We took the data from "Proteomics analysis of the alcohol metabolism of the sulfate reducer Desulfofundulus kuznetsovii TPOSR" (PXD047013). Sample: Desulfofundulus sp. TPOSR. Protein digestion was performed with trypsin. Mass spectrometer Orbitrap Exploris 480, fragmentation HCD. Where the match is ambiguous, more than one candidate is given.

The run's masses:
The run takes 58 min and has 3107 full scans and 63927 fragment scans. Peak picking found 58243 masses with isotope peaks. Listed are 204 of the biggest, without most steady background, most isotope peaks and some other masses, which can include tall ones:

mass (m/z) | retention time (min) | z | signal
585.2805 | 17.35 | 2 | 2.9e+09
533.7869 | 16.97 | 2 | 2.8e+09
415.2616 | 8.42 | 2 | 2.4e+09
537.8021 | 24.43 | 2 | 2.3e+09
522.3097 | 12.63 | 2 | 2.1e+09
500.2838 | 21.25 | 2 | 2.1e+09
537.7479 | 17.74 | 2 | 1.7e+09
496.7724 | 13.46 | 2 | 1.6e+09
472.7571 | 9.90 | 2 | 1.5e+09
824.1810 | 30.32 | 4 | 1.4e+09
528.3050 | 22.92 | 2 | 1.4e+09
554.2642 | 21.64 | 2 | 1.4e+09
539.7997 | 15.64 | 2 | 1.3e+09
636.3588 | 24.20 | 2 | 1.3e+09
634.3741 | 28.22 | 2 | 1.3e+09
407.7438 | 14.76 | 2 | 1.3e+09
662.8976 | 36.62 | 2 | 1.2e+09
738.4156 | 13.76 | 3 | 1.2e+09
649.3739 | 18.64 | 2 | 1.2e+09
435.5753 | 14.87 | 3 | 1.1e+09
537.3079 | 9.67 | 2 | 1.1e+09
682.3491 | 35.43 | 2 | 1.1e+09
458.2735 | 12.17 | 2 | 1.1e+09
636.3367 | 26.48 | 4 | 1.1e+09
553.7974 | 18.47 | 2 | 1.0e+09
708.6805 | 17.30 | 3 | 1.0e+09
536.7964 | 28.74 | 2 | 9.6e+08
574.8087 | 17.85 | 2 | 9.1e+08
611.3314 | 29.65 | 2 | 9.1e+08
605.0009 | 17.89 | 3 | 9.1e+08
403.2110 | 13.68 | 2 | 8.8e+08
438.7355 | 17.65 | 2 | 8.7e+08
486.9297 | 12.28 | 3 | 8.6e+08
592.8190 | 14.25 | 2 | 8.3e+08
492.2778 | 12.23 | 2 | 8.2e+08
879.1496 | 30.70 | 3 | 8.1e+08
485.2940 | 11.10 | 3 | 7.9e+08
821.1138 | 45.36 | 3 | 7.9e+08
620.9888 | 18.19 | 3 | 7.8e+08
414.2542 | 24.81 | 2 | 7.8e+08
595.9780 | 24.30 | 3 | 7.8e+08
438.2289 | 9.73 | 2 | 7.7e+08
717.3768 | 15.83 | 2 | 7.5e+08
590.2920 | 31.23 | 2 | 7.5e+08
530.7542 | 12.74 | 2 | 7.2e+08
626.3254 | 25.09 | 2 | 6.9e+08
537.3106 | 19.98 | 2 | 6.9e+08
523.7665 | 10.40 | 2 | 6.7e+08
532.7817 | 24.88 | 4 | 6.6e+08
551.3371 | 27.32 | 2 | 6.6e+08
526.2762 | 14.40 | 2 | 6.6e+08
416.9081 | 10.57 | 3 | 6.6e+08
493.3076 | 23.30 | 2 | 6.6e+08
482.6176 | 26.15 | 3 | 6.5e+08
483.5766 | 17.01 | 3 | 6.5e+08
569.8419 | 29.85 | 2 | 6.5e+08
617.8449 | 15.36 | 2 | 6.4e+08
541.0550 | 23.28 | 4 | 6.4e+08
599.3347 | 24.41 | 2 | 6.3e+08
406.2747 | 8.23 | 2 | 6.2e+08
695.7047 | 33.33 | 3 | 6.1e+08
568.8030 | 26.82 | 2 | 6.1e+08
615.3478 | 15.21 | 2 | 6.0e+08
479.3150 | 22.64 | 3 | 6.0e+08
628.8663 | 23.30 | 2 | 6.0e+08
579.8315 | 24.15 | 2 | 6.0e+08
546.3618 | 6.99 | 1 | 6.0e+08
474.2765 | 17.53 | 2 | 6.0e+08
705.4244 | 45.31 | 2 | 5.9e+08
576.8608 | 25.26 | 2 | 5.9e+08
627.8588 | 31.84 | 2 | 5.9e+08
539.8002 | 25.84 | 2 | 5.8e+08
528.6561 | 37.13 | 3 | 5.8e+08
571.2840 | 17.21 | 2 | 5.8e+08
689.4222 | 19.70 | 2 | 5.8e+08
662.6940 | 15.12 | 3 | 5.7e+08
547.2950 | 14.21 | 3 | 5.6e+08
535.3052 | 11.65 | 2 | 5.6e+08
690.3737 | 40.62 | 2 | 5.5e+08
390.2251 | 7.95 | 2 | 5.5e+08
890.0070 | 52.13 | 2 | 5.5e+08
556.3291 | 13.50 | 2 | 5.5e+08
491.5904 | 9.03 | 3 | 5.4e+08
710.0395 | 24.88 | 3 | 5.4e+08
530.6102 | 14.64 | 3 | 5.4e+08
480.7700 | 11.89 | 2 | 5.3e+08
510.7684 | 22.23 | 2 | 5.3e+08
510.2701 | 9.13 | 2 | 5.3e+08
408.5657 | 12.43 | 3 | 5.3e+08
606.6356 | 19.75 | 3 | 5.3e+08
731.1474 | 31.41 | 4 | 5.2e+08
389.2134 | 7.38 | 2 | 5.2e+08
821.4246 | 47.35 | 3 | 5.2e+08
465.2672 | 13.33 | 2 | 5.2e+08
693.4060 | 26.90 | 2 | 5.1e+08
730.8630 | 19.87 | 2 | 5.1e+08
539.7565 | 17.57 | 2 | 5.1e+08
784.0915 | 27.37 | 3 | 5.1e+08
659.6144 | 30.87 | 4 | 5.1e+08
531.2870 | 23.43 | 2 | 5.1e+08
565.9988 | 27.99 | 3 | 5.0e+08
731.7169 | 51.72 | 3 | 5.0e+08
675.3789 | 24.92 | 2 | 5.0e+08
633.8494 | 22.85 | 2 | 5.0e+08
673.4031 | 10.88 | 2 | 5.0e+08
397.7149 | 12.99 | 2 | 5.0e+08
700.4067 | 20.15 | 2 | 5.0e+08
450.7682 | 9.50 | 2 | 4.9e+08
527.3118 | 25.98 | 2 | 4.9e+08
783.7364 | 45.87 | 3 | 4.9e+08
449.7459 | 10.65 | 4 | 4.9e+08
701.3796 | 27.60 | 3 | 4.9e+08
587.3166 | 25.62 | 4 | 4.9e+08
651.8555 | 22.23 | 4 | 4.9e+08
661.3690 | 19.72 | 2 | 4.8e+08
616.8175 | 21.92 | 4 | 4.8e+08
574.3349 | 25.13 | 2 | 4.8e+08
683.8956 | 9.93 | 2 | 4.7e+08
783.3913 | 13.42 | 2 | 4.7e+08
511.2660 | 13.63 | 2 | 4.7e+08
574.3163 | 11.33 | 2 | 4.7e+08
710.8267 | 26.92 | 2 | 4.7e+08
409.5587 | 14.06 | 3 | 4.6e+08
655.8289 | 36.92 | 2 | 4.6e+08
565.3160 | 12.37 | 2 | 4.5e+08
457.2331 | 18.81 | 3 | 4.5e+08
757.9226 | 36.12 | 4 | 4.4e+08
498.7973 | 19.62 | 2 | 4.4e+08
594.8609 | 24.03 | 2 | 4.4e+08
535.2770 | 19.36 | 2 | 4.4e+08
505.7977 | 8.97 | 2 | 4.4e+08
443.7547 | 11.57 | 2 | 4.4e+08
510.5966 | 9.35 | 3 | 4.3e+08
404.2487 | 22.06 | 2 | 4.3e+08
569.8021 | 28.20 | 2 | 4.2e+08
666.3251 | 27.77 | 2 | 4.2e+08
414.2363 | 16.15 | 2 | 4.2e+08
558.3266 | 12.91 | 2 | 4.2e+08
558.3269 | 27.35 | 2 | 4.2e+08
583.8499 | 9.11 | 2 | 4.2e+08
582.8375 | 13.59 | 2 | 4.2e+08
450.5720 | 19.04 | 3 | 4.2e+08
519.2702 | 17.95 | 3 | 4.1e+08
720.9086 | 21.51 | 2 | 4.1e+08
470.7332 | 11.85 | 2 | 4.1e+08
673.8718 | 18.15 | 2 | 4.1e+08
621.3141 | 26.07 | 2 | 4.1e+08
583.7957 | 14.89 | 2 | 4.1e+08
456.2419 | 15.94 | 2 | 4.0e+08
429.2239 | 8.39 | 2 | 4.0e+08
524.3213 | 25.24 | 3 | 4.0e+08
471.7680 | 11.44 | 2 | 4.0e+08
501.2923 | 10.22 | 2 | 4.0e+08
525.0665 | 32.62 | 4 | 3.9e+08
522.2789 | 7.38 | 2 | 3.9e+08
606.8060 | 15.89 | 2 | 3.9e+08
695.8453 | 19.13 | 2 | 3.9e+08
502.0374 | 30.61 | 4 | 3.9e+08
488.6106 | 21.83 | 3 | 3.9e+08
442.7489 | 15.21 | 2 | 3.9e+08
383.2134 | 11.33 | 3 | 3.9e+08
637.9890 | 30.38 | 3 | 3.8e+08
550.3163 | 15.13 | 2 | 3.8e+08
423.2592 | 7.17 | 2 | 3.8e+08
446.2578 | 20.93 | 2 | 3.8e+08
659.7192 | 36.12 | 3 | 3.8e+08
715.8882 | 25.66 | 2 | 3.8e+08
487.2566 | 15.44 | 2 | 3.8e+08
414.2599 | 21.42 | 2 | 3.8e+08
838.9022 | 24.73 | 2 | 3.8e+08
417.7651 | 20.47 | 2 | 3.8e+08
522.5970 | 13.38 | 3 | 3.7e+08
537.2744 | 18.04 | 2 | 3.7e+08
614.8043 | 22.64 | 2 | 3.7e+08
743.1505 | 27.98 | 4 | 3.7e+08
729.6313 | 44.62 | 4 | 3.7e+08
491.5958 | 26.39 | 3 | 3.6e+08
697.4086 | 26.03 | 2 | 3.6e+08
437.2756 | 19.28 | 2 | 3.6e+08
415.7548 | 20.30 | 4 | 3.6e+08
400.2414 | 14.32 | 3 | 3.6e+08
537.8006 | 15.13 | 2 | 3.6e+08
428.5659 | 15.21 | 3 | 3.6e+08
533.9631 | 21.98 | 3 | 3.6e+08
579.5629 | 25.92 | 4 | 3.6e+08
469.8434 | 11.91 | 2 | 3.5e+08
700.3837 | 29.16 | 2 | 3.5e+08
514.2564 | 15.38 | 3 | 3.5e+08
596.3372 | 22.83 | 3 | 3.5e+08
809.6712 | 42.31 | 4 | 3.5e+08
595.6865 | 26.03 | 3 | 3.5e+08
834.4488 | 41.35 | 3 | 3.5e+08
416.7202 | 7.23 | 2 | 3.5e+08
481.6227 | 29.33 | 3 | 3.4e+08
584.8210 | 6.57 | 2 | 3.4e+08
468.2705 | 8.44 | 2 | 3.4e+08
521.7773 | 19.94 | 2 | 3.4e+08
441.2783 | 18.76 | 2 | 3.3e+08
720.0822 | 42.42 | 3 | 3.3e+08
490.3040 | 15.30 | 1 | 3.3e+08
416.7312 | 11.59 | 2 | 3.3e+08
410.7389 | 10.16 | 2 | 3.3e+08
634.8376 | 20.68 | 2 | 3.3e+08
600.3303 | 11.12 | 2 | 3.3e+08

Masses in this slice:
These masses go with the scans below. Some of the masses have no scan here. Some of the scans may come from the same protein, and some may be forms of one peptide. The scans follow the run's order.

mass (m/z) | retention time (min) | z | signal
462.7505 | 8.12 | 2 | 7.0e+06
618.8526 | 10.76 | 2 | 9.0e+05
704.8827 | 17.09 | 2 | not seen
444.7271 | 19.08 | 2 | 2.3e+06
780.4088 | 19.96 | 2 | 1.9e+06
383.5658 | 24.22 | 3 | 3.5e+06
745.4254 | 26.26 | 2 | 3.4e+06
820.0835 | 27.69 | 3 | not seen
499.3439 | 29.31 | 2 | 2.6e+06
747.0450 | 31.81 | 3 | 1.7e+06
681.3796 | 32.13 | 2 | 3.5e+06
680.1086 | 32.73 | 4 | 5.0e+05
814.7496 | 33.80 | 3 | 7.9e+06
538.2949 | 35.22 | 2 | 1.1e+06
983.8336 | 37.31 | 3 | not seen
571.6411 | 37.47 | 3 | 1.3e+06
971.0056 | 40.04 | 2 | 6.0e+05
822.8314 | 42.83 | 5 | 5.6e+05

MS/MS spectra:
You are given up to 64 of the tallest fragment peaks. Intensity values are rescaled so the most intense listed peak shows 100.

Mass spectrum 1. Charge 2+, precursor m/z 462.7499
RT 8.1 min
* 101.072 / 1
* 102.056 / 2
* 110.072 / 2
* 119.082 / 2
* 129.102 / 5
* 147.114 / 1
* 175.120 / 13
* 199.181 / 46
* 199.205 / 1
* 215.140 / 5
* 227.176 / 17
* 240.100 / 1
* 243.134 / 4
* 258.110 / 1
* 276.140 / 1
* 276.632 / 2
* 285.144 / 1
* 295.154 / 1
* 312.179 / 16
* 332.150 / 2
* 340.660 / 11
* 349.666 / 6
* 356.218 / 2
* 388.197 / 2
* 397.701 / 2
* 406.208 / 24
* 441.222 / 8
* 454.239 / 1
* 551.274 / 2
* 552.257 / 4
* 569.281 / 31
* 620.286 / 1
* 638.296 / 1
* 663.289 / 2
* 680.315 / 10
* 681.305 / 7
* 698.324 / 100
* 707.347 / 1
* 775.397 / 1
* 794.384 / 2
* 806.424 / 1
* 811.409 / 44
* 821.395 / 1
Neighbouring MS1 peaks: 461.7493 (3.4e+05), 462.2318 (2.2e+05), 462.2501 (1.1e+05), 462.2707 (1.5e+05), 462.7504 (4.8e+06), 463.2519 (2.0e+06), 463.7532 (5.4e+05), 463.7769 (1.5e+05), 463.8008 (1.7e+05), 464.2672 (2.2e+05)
Peptide matches:
* ILEQEHR (99%)
Peak annotations: 175.120 (y(1)) | 312.179 (y(2)) | 441.222 (y(3)) | 569.281 (y(4)) | 285.144 (y(4)(2+)) | 698.324 (y(5)) | 349.666 (y(5)(2+)) | 811.409 (y(6)) | 406.208 (y(6)(2+)) | 227.176 (b(2)) | 356.218 (b(3)) | 295.154 (y(2)-17) | 551.274 (y(4)-18) | 552.257 (y(4)-17) | 276.140 (y(4)-18(2+)) | 276.632 (y(4)-17(2+)) | 680.315 (y(5)-18) | 340.660 (y(5)-18(2+)) | 794.384 (y(6)-17) | 199.181 (a(2)) | 454.239 (precursor-17(2+)) | 215.140 (int. LE-28) | 240.100 (int. EQ-18) | 243.134 (int. LE) | 258.110 (int. EQ) | 101.072 (imm(Q)) | 102.056 (imm(E)) | 110.072 (imm(H))

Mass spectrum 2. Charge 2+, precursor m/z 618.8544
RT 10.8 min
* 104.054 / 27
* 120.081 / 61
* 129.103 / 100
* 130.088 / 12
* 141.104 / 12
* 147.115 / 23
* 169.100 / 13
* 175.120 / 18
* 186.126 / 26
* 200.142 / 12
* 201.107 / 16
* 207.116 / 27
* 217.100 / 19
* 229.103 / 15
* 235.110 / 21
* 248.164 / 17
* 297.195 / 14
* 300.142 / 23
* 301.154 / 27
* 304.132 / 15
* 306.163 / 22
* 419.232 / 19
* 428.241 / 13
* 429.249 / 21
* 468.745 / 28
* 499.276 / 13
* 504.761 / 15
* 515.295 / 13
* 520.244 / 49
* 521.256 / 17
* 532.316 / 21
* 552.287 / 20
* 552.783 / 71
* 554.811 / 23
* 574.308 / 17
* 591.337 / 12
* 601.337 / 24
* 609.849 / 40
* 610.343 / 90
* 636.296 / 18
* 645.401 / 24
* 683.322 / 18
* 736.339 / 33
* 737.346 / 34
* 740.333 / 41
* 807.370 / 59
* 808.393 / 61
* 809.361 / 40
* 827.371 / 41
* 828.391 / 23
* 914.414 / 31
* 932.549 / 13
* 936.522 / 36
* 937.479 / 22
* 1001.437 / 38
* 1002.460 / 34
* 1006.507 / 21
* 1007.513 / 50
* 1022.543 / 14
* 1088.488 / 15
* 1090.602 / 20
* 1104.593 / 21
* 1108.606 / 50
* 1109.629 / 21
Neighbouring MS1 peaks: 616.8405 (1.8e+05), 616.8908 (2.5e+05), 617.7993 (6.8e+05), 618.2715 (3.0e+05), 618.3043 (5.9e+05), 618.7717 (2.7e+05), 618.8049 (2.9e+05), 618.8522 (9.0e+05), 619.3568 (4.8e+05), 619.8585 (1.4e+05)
Peptide matches:
* KGDKYILNGTK (99%)
Peak annotations: 147.115 (y(1)) | 248.164 (y(2)) | 419.232 (y(4)) | 532.316 (y(5)) | 645.401 (y(6)) | 1108.606 (y(10)) | 554.811 (y(10)(2+)) | 186.126 (b(2)) | 301.154 (b(3)) | 429.249 (b(4)) | 1090.602 (b(10)) | 129.103 (y(1)-18) | 130.088 (y(1)-17) | 515.295 (y(5)-17) | 169.100 (b(2)-17) | 574.308 (b(5)-18) | 609.849 (precursor-18(2+)) | 610.343 (precursor-17(2+))

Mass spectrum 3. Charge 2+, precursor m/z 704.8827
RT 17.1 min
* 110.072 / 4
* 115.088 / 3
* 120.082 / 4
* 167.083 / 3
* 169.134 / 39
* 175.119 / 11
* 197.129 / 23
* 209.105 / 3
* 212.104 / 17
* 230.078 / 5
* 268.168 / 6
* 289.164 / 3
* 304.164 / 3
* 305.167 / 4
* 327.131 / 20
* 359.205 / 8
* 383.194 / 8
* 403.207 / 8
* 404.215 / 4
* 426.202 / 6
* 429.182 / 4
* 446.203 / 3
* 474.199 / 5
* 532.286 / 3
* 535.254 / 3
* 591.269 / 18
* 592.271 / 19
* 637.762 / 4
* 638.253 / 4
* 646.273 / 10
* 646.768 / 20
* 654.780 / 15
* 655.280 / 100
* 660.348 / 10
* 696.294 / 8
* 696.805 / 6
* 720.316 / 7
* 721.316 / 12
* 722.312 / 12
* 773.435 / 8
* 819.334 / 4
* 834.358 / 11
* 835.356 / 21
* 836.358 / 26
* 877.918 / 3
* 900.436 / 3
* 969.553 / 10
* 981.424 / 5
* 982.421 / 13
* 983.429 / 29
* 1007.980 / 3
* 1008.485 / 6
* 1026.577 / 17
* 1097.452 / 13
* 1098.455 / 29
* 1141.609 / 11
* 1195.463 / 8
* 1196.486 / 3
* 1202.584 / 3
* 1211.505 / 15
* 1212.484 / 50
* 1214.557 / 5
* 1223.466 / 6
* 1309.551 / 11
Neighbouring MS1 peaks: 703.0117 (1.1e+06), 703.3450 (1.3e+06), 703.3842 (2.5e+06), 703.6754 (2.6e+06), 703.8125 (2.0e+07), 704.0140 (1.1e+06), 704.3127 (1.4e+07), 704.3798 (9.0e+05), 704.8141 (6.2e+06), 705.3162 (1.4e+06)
Peptide matches:
* PVADGPVIQQASAR (99%)
Peak annotations: 175.119 (y(1)) | 532.286 (y(5)) | 660.348 (y(6)) | 773.435 (y(7)) | 969.553 (y(9)) | 1026.577 (y(10)) | 1141.609 (y(11)) | 197.129 (b(2)) | 268.168 (b(3)) | 383.194 (b(4)) | 169.134 (a(2))

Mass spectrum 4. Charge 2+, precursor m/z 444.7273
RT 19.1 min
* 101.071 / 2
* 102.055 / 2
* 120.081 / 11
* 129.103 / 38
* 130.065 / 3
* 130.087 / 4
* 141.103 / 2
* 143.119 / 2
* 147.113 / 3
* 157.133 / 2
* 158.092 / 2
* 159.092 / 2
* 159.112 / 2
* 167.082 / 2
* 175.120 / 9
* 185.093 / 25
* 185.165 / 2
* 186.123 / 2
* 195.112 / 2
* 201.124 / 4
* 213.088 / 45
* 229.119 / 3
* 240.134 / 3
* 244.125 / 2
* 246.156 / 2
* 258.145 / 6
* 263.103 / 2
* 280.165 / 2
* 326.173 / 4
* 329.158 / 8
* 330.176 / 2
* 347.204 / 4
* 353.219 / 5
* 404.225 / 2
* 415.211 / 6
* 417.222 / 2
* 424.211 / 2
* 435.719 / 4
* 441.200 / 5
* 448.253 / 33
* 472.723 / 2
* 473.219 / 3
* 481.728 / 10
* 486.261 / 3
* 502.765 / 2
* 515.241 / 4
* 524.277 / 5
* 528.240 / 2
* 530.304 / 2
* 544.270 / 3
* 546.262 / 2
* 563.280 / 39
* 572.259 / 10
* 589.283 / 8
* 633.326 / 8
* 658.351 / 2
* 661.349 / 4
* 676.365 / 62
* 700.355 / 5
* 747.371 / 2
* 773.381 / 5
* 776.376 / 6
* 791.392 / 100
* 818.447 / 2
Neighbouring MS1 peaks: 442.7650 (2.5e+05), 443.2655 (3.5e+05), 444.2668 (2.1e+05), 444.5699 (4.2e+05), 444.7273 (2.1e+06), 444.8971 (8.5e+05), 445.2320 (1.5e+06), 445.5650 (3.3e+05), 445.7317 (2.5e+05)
Peptide matches:
* PDLDTTAR (99%)
Peak annotations: 175.120 (y(1)) | 246.156 (y(2)) | 347.204 (y(3)) | 448.253 (y(4)) | 563.280 (y(5)) | 676.365 (y(6)) | 791.392 (y(7)) | 213.088 (b(2)) | 326.173 (b(3)) | 441.200 (b(4)) | 158.092 (y(1)-17) | 330.176 (y(3)-17) | 658.351 (y(6)-18) | 773.381 (y(7)-18) | 185.093 (a(2)) | 435.719 (precursor-18(2+)) | 201.124 (int. DL-28) | 229.119 (int. DL)

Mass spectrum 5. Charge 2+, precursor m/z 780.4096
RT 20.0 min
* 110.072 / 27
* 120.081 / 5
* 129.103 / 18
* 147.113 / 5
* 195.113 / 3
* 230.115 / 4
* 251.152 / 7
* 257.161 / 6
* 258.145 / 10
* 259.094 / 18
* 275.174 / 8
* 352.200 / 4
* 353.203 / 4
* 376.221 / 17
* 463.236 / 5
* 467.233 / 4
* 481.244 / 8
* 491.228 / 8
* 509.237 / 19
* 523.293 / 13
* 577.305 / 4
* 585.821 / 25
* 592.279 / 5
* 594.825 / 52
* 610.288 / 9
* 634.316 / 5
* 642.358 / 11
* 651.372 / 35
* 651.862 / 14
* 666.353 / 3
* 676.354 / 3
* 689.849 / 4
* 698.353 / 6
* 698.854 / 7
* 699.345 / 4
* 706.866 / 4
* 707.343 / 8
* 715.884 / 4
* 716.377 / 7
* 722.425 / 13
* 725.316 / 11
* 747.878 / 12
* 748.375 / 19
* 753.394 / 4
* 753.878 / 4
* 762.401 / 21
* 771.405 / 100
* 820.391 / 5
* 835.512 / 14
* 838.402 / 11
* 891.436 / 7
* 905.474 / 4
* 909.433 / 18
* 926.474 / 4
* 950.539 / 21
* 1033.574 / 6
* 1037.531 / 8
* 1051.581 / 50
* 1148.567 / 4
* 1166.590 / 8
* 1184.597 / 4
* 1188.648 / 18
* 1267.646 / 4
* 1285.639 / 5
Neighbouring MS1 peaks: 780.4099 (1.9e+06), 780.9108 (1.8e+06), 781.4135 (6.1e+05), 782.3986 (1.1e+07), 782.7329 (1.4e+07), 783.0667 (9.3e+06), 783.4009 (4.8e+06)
Peptide matches:
* EEIHTDLAKFTQK (99%)
Peak annotations: 147.113 (y(1)) | 275.174 (y(2)) | 376.221 (y(3)) | 523.293 (y(4)) | 722.425 (y(6)) | 835.512 (y(7)) | 950.539 (y(8)) | 1051.581 (y(9)) | 1188.648 (y(10)) | 594.825 (y(10)(2+)) | 651.372 (y(11)(2+)) | 715.884 (y(12)(2+)) | 259.094 (b(2)) | 509.237 (b(4)) | 610.288 (b(5)) | 725.316 (b(6)) | 838.402 (b(7)) | 909.433 (b(8)) | 1037.531 (b(9)) | 1184.597 (b(10)) | 1285.639 (b(11)) | 707.343 (b(12)(2+)) | 129.103 (y(1)-18) | 257.161 (y(2)-18) | 258.145 (y(2)-17) | 353.203 (y(6)-17(2+)) | 1033.574 (y(9)-18) | 585.821 (y(10)-18(2+)) | 642.358 (y(11)-18(2+)) | 491.228 (b(4)-18) | 592.279 (b(5)-18) | 820.391 (b(7)-18) | 891.436 (b(8)-18) | 1166.590 (b(10)-18) | 1267.646 (b(11)-18) | 634.316 (b(11)-18(2+)) | 698.353 (b(12)-18(2+)) | 698.854 (b(12)-17(2+)) | 481.244 (a(4)) | 771.405 (precursor-18(2+)) | 230.115 (int. TQ) | 251.152 (int. IH) | 352.200 (int. IHT) | 110.072 (imm(H)) | 120.081 (imm(F))

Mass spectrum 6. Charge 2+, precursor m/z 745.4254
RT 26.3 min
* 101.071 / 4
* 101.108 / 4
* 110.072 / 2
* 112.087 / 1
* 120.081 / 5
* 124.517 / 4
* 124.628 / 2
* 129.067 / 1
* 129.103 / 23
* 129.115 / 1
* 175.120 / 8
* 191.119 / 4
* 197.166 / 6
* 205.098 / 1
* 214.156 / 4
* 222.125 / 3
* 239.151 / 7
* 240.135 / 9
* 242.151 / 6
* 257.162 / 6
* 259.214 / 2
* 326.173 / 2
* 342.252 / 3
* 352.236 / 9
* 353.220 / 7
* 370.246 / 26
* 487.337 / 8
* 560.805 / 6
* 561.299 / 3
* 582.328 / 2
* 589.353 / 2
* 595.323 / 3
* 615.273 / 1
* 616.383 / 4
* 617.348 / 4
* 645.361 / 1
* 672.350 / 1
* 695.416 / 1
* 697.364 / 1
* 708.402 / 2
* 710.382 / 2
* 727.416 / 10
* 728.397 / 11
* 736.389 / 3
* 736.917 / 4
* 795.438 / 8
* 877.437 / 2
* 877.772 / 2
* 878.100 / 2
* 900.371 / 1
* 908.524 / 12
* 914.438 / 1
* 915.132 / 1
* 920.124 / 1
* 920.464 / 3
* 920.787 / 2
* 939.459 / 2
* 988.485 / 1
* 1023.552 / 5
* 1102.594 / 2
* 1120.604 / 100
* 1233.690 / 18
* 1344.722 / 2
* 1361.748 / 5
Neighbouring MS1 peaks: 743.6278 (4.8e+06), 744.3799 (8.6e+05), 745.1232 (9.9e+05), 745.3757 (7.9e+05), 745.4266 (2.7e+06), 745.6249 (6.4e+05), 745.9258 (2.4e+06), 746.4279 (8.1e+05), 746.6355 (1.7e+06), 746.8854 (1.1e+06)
Peptide matches:
* KQIPDISLGTVYR (99%)
Peak annotations: 175.120 (y(1)) | 595.323 (y(5)) | 708.402 (y(6)) | 795.438 (y(7)) | 908.524 (y(8)) | 1023.552 (y(9)) | 1120.604 (y(10)) | 560.805 (y(10)(2+)) | 1233.690 (y(11)) | 617.348 (y(11)(2+)) | 1361.748 (y(12)) | 257.162 (b(2)) | 370.246 (b(3)) | 582.328 (b(5)) | 695.416 (b(6)) | 1102.594 (y(10)-18) | 1344.722 (y(12)-17) | 239.151 (b(2)-18) | 240.135 (b(2)-17) | 352.236 (b(3)-18) | 353.220 (b(3)-17) | 101.108 (a(1)) | 342.252 (a(3)) | 736.917 (precursor-17(2+)) | 214.156 (int. QI-28) | 242.151 (int. QI) | 326.173 (int. IPD) | 101.071 (imm(Q)) | 112.087 (imm(R-17)) | 129.115 (imm(R))

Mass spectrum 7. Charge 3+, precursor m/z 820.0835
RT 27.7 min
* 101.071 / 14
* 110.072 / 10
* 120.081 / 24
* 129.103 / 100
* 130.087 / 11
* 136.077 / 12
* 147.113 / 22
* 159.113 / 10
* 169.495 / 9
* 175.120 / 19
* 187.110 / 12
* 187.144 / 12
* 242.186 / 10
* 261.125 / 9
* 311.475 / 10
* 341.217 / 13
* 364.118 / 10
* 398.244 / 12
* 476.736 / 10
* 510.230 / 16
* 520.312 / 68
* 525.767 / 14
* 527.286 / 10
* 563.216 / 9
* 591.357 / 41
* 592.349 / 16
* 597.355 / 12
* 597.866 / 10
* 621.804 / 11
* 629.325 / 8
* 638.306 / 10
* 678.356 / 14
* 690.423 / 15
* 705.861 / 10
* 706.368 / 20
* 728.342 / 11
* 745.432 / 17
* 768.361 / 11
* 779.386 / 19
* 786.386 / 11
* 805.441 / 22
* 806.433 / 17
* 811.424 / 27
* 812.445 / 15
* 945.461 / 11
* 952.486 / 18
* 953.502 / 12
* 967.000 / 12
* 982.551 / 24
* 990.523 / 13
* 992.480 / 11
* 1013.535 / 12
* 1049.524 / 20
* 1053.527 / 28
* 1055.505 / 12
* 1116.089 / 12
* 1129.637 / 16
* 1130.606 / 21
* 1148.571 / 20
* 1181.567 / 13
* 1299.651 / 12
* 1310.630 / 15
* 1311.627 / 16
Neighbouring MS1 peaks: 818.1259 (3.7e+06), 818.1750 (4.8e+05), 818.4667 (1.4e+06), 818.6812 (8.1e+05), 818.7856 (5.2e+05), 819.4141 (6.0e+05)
Peptide matches: unknown

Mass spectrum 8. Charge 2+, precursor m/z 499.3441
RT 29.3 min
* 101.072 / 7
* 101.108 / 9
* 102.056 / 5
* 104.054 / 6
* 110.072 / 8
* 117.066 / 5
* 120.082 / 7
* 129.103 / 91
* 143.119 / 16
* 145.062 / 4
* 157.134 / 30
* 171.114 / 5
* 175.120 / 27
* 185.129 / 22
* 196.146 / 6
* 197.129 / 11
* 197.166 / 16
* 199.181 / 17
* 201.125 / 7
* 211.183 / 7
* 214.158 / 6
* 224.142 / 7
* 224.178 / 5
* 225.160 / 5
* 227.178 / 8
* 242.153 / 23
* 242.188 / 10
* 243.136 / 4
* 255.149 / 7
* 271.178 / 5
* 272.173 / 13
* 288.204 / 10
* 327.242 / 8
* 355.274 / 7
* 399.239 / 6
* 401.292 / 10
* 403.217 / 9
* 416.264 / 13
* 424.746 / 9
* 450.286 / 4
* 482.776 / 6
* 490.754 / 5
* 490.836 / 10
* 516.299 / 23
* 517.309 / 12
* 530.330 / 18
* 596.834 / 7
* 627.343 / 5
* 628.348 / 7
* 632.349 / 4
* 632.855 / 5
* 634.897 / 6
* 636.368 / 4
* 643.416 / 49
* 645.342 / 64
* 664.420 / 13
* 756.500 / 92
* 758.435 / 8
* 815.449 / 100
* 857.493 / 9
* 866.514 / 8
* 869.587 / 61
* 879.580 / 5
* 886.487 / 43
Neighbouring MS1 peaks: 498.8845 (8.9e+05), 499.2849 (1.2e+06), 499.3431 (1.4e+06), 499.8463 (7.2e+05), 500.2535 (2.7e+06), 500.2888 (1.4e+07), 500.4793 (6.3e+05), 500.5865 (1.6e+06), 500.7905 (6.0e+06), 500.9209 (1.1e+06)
Peptide matches:
* KLILEILR (99%)
Peak annotations: 175.120 (y(1)) | 288.204 (y(2)) | 401.292 (y(3)) | 530.330 (y(4)) | 643.416 (y(5)) | 756.500 (y(6)) | 869.587 (y(7)) | 242.188 (b(2)) | 355.274 (b(3)) | 271.178 (y(2)-17) | 224.178 (b(2)-18) | 225.160 (b(2)-17) | 101.108 (a(1)) | 490.836 (precursor-17(2+)) | 102.056 (imm(E))

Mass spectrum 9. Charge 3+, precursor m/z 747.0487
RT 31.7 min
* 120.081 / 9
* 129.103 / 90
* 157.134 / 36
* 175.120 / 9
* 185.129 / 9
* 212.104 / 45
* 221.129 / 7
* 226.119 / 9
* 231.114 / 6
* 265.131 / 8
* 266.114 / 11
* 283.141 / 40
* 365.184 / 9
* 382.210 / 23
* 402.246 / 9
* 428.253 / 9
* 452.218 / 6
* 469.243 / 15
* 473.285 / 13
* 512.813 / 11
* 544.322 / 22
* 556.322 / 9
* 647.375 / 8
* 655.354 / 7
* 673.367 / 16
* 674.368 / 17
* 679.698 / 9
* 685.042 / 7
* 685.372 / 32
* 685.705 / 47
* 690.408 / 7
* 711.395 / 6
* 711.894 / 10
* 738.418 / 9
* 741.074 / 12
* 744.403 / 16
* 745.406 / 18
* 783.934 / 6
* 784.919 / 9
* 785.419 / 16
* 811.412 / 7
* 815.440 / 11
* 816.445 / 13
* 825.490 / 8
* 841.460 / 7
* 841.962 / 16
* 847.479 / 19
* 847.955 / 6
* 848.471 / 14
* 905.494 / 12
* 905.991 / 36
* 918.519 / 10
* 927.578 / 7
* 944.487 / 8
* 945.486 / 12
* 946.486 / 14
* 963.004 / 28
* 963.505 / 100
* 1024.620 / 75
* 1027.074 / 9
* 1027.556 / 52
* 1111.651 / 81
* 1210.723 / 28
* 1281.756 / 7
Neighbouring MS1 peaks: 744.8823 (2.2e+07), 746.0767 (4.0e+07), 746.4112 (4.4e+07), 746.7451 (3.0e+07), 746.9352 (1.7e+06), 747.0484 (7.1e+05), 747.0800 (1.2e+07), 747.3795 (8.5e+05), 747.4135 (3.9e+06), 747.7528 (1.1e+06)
Peptide matches:
* FTVNGVEQTMDVAPYVK(+14.02)NGR (35%)
* another sequence or form (65%)
Peak annotations: 175.120 (y(1)) | 847.479 (y(7)) | 918.519 (y(8)) | 811.412 (y(14)(2+)) | 946.486 (y(17)(2+)) | 231.114 (b(2)-18) | 221.129 (a(2)) | 120.081 (imm(F))

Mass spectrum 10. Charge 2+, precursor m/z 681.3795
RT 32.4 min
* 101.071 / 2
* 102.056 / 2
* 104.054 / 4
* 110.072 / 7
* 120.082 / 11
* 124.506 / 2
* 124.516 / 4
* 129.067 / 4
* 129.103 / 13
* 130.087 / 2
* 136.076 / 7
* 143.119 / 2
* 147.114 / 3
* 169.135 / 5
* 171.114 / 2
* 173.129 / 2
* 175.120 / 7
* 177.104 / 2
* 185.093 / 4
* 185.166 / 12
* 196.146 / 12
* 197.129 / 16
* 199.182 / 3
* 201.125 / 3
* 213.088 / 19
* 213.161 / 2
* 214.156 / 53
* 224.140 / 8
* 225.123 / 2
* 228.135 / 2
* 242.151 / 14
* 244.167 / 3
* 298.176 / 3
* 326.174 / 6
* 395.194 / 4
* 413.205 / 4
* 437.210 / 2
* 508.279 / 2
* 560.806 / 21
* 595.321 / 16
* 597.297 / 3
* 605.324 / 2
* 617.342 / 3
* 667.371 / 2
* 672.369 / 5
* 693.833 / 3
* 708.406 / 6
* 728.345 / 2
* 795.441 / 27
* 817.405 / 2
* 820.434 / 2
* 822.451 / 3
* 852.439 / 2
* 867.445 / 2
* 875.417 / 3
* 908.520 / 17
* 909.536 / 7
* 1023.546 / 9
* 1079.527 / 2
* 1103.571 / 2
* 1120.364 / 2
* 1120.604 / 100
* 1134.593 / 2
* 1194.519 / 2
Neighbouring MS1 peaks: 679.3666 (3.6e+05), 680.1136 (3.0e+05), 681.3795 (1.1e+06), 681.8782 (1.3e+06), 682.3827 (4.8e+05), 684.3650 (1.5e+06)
Against scan 6, the neutral mass is about 128.09 Da lighter. Recurring here: scan 6's y(5), y(6), y(7), y(8), y(9), y(10), y(10)(2+) and y(11)(2+). Moved by the same mass: that scan's b(3) to 242.151 (b(2) here).
Peptide matches:
* QIPDISLGTVYR (99%)
Peak annotations: 175.120 (y(1)) | 595.321 (y(5)) | 708.406 (y(6)) | 795.441 (y(7)) | 908.520 (y(8)) | 1023.546 (y(9)) | 1120.604 (y(10)) | 560.806 (y(10)(2+)) | 617.342 (y(11)(2+)) | 242.151 (b(2)) | 1103.571 (y(10)-17) | 224.140 (b(2)-18) | 225.123 (b(2)-17) | 437.210 (b(4)-17) | 101.071 (a(1)) | 214.156 (a(2)) | 672.369 (precursor-18(2+)) | 143.119 (int. LG-28) | 171.114 (int. LG) | 173.129 (int. IS-28) | 185.093 (int. PD-28) | 201.125 (int. IS) | 213.088 (int. PD) | 326.174 (int. IPD) | 413.205 (int. PDIS) | 136.076 (imm(Y))

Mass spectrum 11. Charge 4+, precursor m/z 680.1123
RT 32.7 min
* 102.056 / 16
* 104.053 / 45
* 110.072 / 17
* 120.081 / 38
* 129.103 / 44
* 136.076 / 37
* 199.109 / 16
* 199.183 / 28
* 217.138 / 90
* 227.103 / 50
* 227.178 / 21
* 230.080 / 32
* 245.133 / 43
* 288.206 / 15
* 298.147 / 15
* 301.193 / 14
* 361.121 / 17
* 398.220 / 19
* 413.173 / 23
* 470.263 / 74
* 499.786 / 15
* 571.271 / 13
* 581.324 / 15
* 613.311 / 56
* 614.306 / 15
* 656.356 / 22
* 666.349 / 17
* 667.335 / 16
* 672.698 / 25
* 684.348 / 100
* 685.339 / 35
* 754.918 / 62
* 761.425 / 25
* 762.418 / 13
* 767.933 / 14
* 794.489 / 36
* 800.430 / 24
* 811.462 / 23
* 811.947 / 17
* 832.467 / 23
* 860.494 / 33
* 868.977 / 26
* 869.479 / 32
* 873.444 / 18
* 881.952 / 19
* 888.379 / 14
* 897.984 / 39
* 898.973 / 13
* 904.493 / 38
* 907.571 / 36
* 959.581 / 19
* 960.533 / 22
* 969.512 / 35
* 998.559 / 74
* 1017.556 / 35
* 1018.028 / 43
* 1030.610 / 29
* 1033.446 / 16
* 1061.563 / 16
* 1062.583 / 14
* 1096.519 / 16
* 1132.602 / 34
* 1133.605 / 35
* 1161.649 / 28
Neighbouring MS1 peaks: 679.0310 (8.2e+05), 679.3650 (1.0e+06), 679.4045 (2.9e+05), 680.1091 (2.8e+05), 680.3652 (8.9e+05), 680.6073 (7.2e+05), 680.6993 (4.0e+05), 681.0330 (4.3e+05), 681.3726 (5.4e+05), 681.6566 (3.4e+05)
Peptide matches:
* HFITNAPEADIFTVMAVTDKSKGPK (90%)
Peak annotations: 301.193 (y(3)) | 860.494 (y(8)) | 1030.610 (y(10)) | 1161.649 (y(11)) | 581.324 (y(11)(2+)) | 754.918 (y(14)(2+)) | 811.462 (y(15)(2+)) | 868.977 (y(16)(2+)) | 904.493 (y(17)(2+)) | 1017.556 (y(19)(2+)) | 398.220 (b(3)) | 613.311 (b(5)) | 684.348 (b(6)) | 1096.519 (b(10)) | 129.103 (y(1)-18) | 666.349 (b(6)-18) | 667.335 (b(6)-17) | 656.356 (a(6)) | 413.173 (int. PEAD) | 102.056 (imm(E)) | 104.053 (imm(M)) | 110.072 (imm(H)) | 120.081 (imm(F)) | 869.479 (y(16)(2+) M+1)

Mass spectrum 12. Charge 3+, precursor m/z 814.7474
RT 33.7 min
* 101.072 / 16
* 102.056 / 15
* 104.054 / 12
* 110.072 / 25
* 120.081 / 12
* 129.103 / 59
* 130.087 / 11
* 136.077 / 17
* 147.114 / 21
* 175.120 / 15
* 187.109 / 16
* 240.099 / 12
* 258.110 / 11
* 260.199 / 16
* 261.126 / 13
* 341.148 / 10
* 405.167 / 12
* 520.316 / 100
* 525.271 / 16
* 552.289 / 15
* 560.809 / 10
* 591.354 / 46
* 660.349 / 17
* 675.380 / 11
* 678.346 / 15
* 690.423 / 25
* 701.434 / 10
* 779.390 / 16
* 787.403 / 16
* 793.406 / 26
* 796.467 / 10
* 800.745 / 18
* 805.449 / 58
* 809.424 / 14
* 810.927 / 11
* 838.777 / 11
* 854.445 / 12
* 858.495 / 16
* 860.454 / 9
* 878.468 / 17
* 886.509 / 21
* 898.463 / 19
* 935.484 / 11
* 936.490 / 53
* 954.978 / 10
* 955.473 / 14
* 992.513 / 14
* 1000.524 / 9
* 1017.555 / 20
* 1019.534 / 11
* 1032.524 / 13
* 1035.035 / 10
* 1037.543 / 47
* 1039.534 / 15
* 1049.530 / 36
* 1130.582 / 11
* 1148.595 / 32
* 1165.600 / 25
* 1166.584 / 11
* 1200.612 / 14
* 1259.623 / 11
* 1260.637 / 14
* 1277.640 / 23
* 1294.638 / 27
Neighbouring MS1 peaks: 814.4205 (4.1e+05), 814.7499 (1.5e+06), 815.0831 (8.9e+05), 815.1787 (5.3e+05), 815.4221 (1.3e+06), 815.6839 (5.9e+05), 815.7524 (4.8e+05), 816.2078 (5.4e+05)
Peptide matches: not identified

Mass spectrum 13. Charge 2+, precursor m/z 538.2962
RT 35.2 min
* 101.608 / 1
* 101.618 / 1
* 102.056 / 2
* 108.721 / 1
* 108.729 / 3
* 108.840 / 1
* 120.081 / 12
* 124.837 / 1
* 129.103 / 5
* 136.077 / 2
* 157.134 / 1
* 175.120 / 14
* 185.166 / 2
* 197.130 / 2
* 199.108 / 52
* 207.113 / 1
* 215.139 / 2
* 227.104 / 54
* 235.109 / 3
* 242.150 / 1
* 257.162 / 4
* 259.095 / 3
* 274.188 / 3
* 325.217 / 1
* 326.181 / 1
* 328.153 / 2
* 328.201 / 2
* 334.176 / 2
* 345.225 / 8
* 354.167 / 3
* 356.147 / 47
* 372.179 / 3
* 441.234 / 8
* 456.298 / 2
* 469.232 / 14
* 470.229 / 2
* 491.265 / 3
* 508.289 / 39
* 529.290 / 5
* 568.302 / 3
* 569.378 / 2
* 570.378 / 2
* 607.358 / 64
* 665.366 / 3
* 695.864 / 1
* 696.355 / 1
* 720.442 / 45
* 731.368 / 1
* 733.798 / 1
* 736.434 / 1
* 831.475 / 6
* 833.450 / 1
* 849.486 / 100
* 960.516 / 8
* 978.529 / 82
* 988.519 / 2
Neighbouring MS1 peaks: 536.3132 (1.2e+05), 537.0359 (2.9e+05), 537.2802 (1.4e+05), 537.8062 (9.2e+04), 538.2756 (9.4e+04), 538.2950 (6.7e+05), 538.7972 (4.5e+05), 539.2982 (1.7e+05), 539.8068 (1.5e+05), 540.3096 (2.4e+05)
Peptide matches:
* EEPLVYAVR (99%)
Peak annotations: 175.120 (y(1)) | 274.188 (y(2)) | 345.225 (y(3)) | 508.289 (y(4)) | 607.358 (y(5)) | 720.442 (y(6)) | 259.095 (b(2)) | 356.147 (b(3)) | 469.232 (b(4)) | 568.302 (b(5)) | 731.368 (b(6)) | 257.162 (y(2)-17) | 328.201 (y(3)-17) | 491.265 (y(4)-17) | 102.056 (a(1)) | 328.153 (a(3)) | 441.234 (a(4)) | 529.290 (precursor-18(2+)) | 199.108 (int. EP-28) | 207.113 (int. YA-28) | 227.104 (int. EP) | 235.109 (int. YA) | 334.176 (int. VYA) | 136.077 (imm(Y))

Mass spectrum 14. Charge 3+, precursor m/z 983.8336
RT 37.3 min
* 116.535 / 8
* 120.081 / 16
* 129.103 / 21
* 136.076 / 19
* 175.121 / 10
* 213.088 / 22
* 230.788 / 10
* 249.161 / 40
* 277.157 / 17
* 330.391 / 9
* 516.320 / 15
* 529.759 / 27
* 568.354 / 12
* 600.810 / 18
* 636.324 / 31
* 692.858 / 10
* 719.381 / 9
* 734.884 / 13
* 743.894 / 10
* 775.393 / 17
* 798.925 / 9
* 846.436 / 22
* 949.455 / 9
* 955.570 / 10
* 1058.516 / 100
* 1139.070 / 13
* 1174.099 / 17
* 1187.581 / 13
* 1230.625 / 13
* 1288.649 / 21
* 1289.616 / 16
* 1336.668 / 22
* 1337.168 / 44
Peptide matches:
* YLPDLASGDRLGAFALTEPDAGSDAANIK isolated at M+1 (90%)
Peak annotations: 516.320 (y(5)) | 775.393 (y(8)) | 846.436 (y(9)) | 1058.516 (y(11)) | 529.759 (y(11)(2+)) | 1174.099 (y(24)(2+)) | 1230.625 (y(25)(2+)) | 1336.668 (y(27)(2+)) | 277.157 (b(2)) | 129.103 (y(1)-18) | 249.161 (a(2)) | 213.088 (int. PD) | 120.081 (imm(F)) | 136.076 (imm(Y)) | 1337.168 (y(27)(2+) M+1)

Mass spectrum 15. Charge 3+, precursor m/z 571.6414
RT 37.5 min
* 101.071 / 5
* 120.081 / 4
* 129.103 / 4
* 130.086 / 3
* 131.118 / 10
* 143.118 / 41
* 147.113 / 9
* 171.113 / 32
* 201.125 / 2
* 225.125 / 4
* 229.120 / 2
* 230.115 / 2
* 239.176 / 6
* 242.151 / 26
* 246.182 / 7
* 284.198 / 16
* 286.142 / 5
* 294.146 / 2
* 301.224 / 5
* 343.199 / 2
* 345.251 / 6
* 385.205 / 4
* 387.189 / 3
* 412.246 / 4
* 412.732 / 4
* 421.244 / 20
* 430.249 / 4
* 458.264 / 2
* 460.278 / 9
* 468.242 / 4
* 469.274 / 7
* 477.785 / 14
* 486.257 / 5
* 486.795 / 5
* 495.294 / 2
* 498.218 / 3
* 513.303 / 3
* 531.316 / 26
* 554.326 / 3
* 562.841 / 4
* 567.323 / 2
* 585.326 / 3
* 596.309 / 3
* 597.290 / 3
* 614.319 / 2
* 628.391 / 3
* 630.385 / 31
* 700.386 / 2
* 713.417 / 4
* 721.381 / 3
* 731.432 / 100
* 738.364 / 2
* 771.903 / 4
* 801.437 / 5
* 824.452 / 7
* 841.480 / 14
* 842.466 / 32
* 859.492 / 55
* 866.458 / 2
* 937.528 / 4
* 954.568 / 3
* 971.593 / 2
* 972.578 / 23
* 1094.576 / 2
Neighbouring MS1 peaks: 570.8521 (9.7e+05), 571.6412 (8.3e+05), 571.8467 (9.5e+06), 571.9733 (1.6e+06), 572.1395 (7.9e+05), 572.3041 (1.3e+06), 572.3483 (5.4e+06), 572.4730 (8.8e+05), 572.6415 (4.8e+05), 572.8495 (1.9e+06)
Peptide matches:
* GITSFIVEKDFPGFR (90%)
Peak annotations: 738.364 (y(6)) | 866.458 (y(7)) | 1094.576 (y(9)) | 721.381 (y(12)(2+)) | 771.903 (y(13)(2+)) | 171.113 (b(2)) | 143.118 (a(2)) | 120.081 (imm(F))
Probable co-eluting peptide: GLLQTVADVVK, charge 2, m/z 571.85; its peaks: 147.113 (y(1)) | 246.182 (y(2)) | 284.198 (b(3)) | 345.251 (y(3)) | 460.278 (y(4)) | 513.303 (b(5)) | 531.316 (y(5)) | 630.385 (y(6)) | 731.432 (y(7)) | 859.492 (y(8)) | 972.578 (y(9))

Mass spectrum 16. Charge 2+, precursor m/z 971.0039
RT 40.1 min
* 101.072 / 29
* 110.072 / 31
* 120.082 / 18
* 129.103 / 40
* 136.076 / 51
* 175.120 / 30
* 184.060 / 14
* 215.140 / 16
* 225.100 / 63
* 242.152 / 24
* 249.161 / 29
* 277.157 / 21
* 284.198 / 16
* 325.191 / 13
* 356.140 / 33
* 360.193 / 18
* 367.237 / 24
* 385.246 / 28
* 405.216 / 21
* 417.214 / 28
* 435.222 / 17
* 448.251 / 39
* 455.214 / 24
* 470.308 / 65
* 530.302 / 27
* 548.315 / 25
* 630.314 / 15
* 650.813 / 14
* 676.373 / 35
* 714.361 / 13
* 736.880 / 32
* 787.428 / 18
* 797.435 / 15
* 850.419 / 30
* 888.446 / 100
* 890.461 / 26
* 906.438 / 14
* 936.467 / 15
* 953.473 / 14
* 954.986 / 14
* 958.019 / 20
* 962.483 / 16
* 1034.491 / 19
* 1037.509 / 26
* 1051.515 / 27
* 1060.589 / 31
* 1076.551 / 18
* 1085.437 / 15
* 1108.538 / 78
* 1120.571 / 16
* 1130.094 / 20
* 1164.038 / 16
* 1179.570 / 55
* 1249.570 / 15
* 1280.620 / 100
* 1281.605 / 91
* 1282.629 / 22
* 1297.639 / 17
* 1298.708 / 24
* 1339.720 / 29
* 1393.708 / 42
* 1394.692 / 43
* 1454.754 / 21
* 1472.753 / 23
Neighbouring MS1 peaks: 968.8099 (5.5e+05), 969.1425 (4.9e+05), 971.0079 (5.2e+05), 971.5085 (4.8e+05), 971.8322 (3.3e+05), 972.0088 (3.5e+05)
Relative to scan 4, this peptide measures about 1052.55 Da heavier. Shared peaks include scan 4's y(1), y(4) and y(6).
Peptide matches:
* GLITYITAGYPDLDTTAR (99%)
Peak annotations: 175.120 (y(1)) | 448.251 (y(4)) | 676.373 (y(6)) | 888.446 (y(8)) | 1051.515 (y(9)) | 1108.538 (y(10)) | 1179.570 (y(11)) | 1280.620 (y(12)) | 1393.708 (y(13)) | 284.198 (b(3)) | 385.246 (b(4)) | 548.315 (b(5)) | 1034.491 (y(9)-17) | 367.237 (b(4)-18) | 530.302 (b(5)-18) | 962.483 (precursor-17(2+)) | 136.076 (imm(Y))

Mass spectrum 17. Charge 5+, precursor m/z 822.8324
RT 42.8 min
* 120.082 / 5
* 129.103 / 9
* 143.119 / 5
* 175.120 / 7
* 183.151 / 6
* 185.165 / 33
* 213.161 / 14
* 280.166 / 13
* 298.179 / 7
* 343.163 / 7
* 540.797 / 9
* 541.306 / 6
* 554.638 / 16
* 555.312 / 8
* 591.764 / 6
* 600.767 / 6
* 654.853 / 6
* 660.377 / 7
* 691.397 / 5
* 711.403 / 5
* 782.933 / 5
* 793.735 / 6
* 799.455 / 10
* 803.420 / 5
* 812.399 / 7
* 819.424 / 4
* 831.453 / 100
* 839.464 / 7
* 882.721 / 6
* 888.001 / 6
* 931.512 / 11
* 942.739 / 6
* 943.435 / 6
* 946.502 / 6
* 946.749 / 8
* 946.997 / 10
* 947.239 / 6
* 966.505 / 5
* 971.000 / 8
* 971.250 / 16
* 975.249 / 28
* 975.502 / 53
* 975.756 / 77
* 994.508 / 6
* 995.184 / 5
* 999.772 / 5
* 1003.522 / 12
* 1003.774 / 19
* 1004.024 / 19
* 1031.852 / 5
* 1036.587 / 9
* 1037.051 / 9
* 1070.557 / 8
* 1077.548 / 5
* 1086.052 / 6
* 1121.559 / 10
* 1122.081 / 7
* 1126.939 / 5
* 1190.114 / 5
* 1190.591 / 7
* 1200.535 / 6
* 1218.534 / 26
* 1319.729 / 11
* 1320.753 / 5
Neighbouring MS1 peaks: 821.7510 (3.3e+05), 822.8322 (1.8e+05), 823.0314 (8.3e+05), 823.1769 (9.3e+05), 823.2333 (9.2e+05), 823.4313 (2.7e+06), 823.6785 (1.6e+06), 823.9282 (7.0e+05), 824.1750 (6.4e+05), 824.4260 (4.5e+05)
Peptide matches: unidentified

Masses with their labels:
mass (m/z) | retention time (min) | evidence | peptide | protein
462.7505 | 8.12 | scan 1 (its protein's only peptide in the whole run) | ILEQEHR | purN (rests on one peptide)
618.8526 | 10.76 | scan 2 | KGDKYILNGTK | Acyl-CoA dehydrogenase (A0A1M6IN01)
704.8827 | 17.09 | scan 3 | PVADGPVIQQASAR | trpA
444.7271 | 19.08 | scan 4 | PDLDTTAR | trpA
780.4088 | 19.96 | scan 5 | EEIHTDLAKFTQK | trpA
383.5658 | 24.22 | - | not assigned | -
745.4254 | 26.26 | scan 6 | KQIPDISLGTVYR | Fur family transcriptional regulator, peroxide stress response regulator (A0A1M6K7E9)
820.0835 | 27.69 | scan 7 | not assigned | -
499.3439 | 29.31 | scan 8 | KLILEILR | Fur family transcriptional regulator, peroxide stress response regulator (A0A1M6K7E9)
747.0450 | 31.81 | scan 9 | FTVNGVEQTMDVAPYVK(+14.02)NGR (only a guess) | Copper amine oxidase N-terminal domain-containing protein (A0A1M6HRF6), if the peptide is right
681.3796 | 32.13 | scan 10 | QIPDISLGTVYR | Fur family transcriptional regulator, peroxide stress response regulator (A0A1M6K7E9)
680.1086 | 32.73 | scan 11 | HFITNAPEADIFTVMAVTDKSKGPK | Acyl-CoA dehydrogenase (A0A1M6IN01)
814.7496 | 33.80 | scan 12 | not assigned | -
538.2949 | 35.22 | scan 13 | EEPLVYAVR | NADH-quinone oxidoreductase subunit L (A0A1M6KW67)
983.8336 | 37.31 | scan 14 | YLPDLASGDRLGAFALTEPDAGSDAANIK isolated at M+1 | Acyl-CoA dehydrogenase (A0A1M6IN01)
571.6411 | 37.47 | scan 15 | GITSFIVEKDFPGFR | Acyl-CoA dehydrogenase (A0A1M6IN01)
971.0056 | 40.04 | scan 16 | GLITYITAGYPDLDTTAR | trpA
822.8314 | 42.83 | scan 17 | not assigned | -

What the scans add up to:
- Scans 2, 11, 14 and 15: 4 peptides of Acyl-CoA dehydrogenase (SAMN02745219_02372, A0A1M6IN01, Desulfofundulus thermosubterraneus). These scans cover residues 111-139 and 145-195 of its 385 residues.
- Scans 3, 4, 5 and 16: 4 peptides of Tryptophan synthase alpha chain (trpA, A0A1M6HGU6, Desulfofundulus thermosubterraneus). These scans cover residues 20-37, 59-72 and 189-201 of its 269 residues.
- Scans 6, 8 and 10: 3 peptides of Fur family transcriptional regulator, peroxide stress response regulator (SAMN02745219_02805, A0A1M6K7E9, Desulfofundulus thermosubterraneus). These scans cover residues 12-19 and 36-48 of its 129 residues.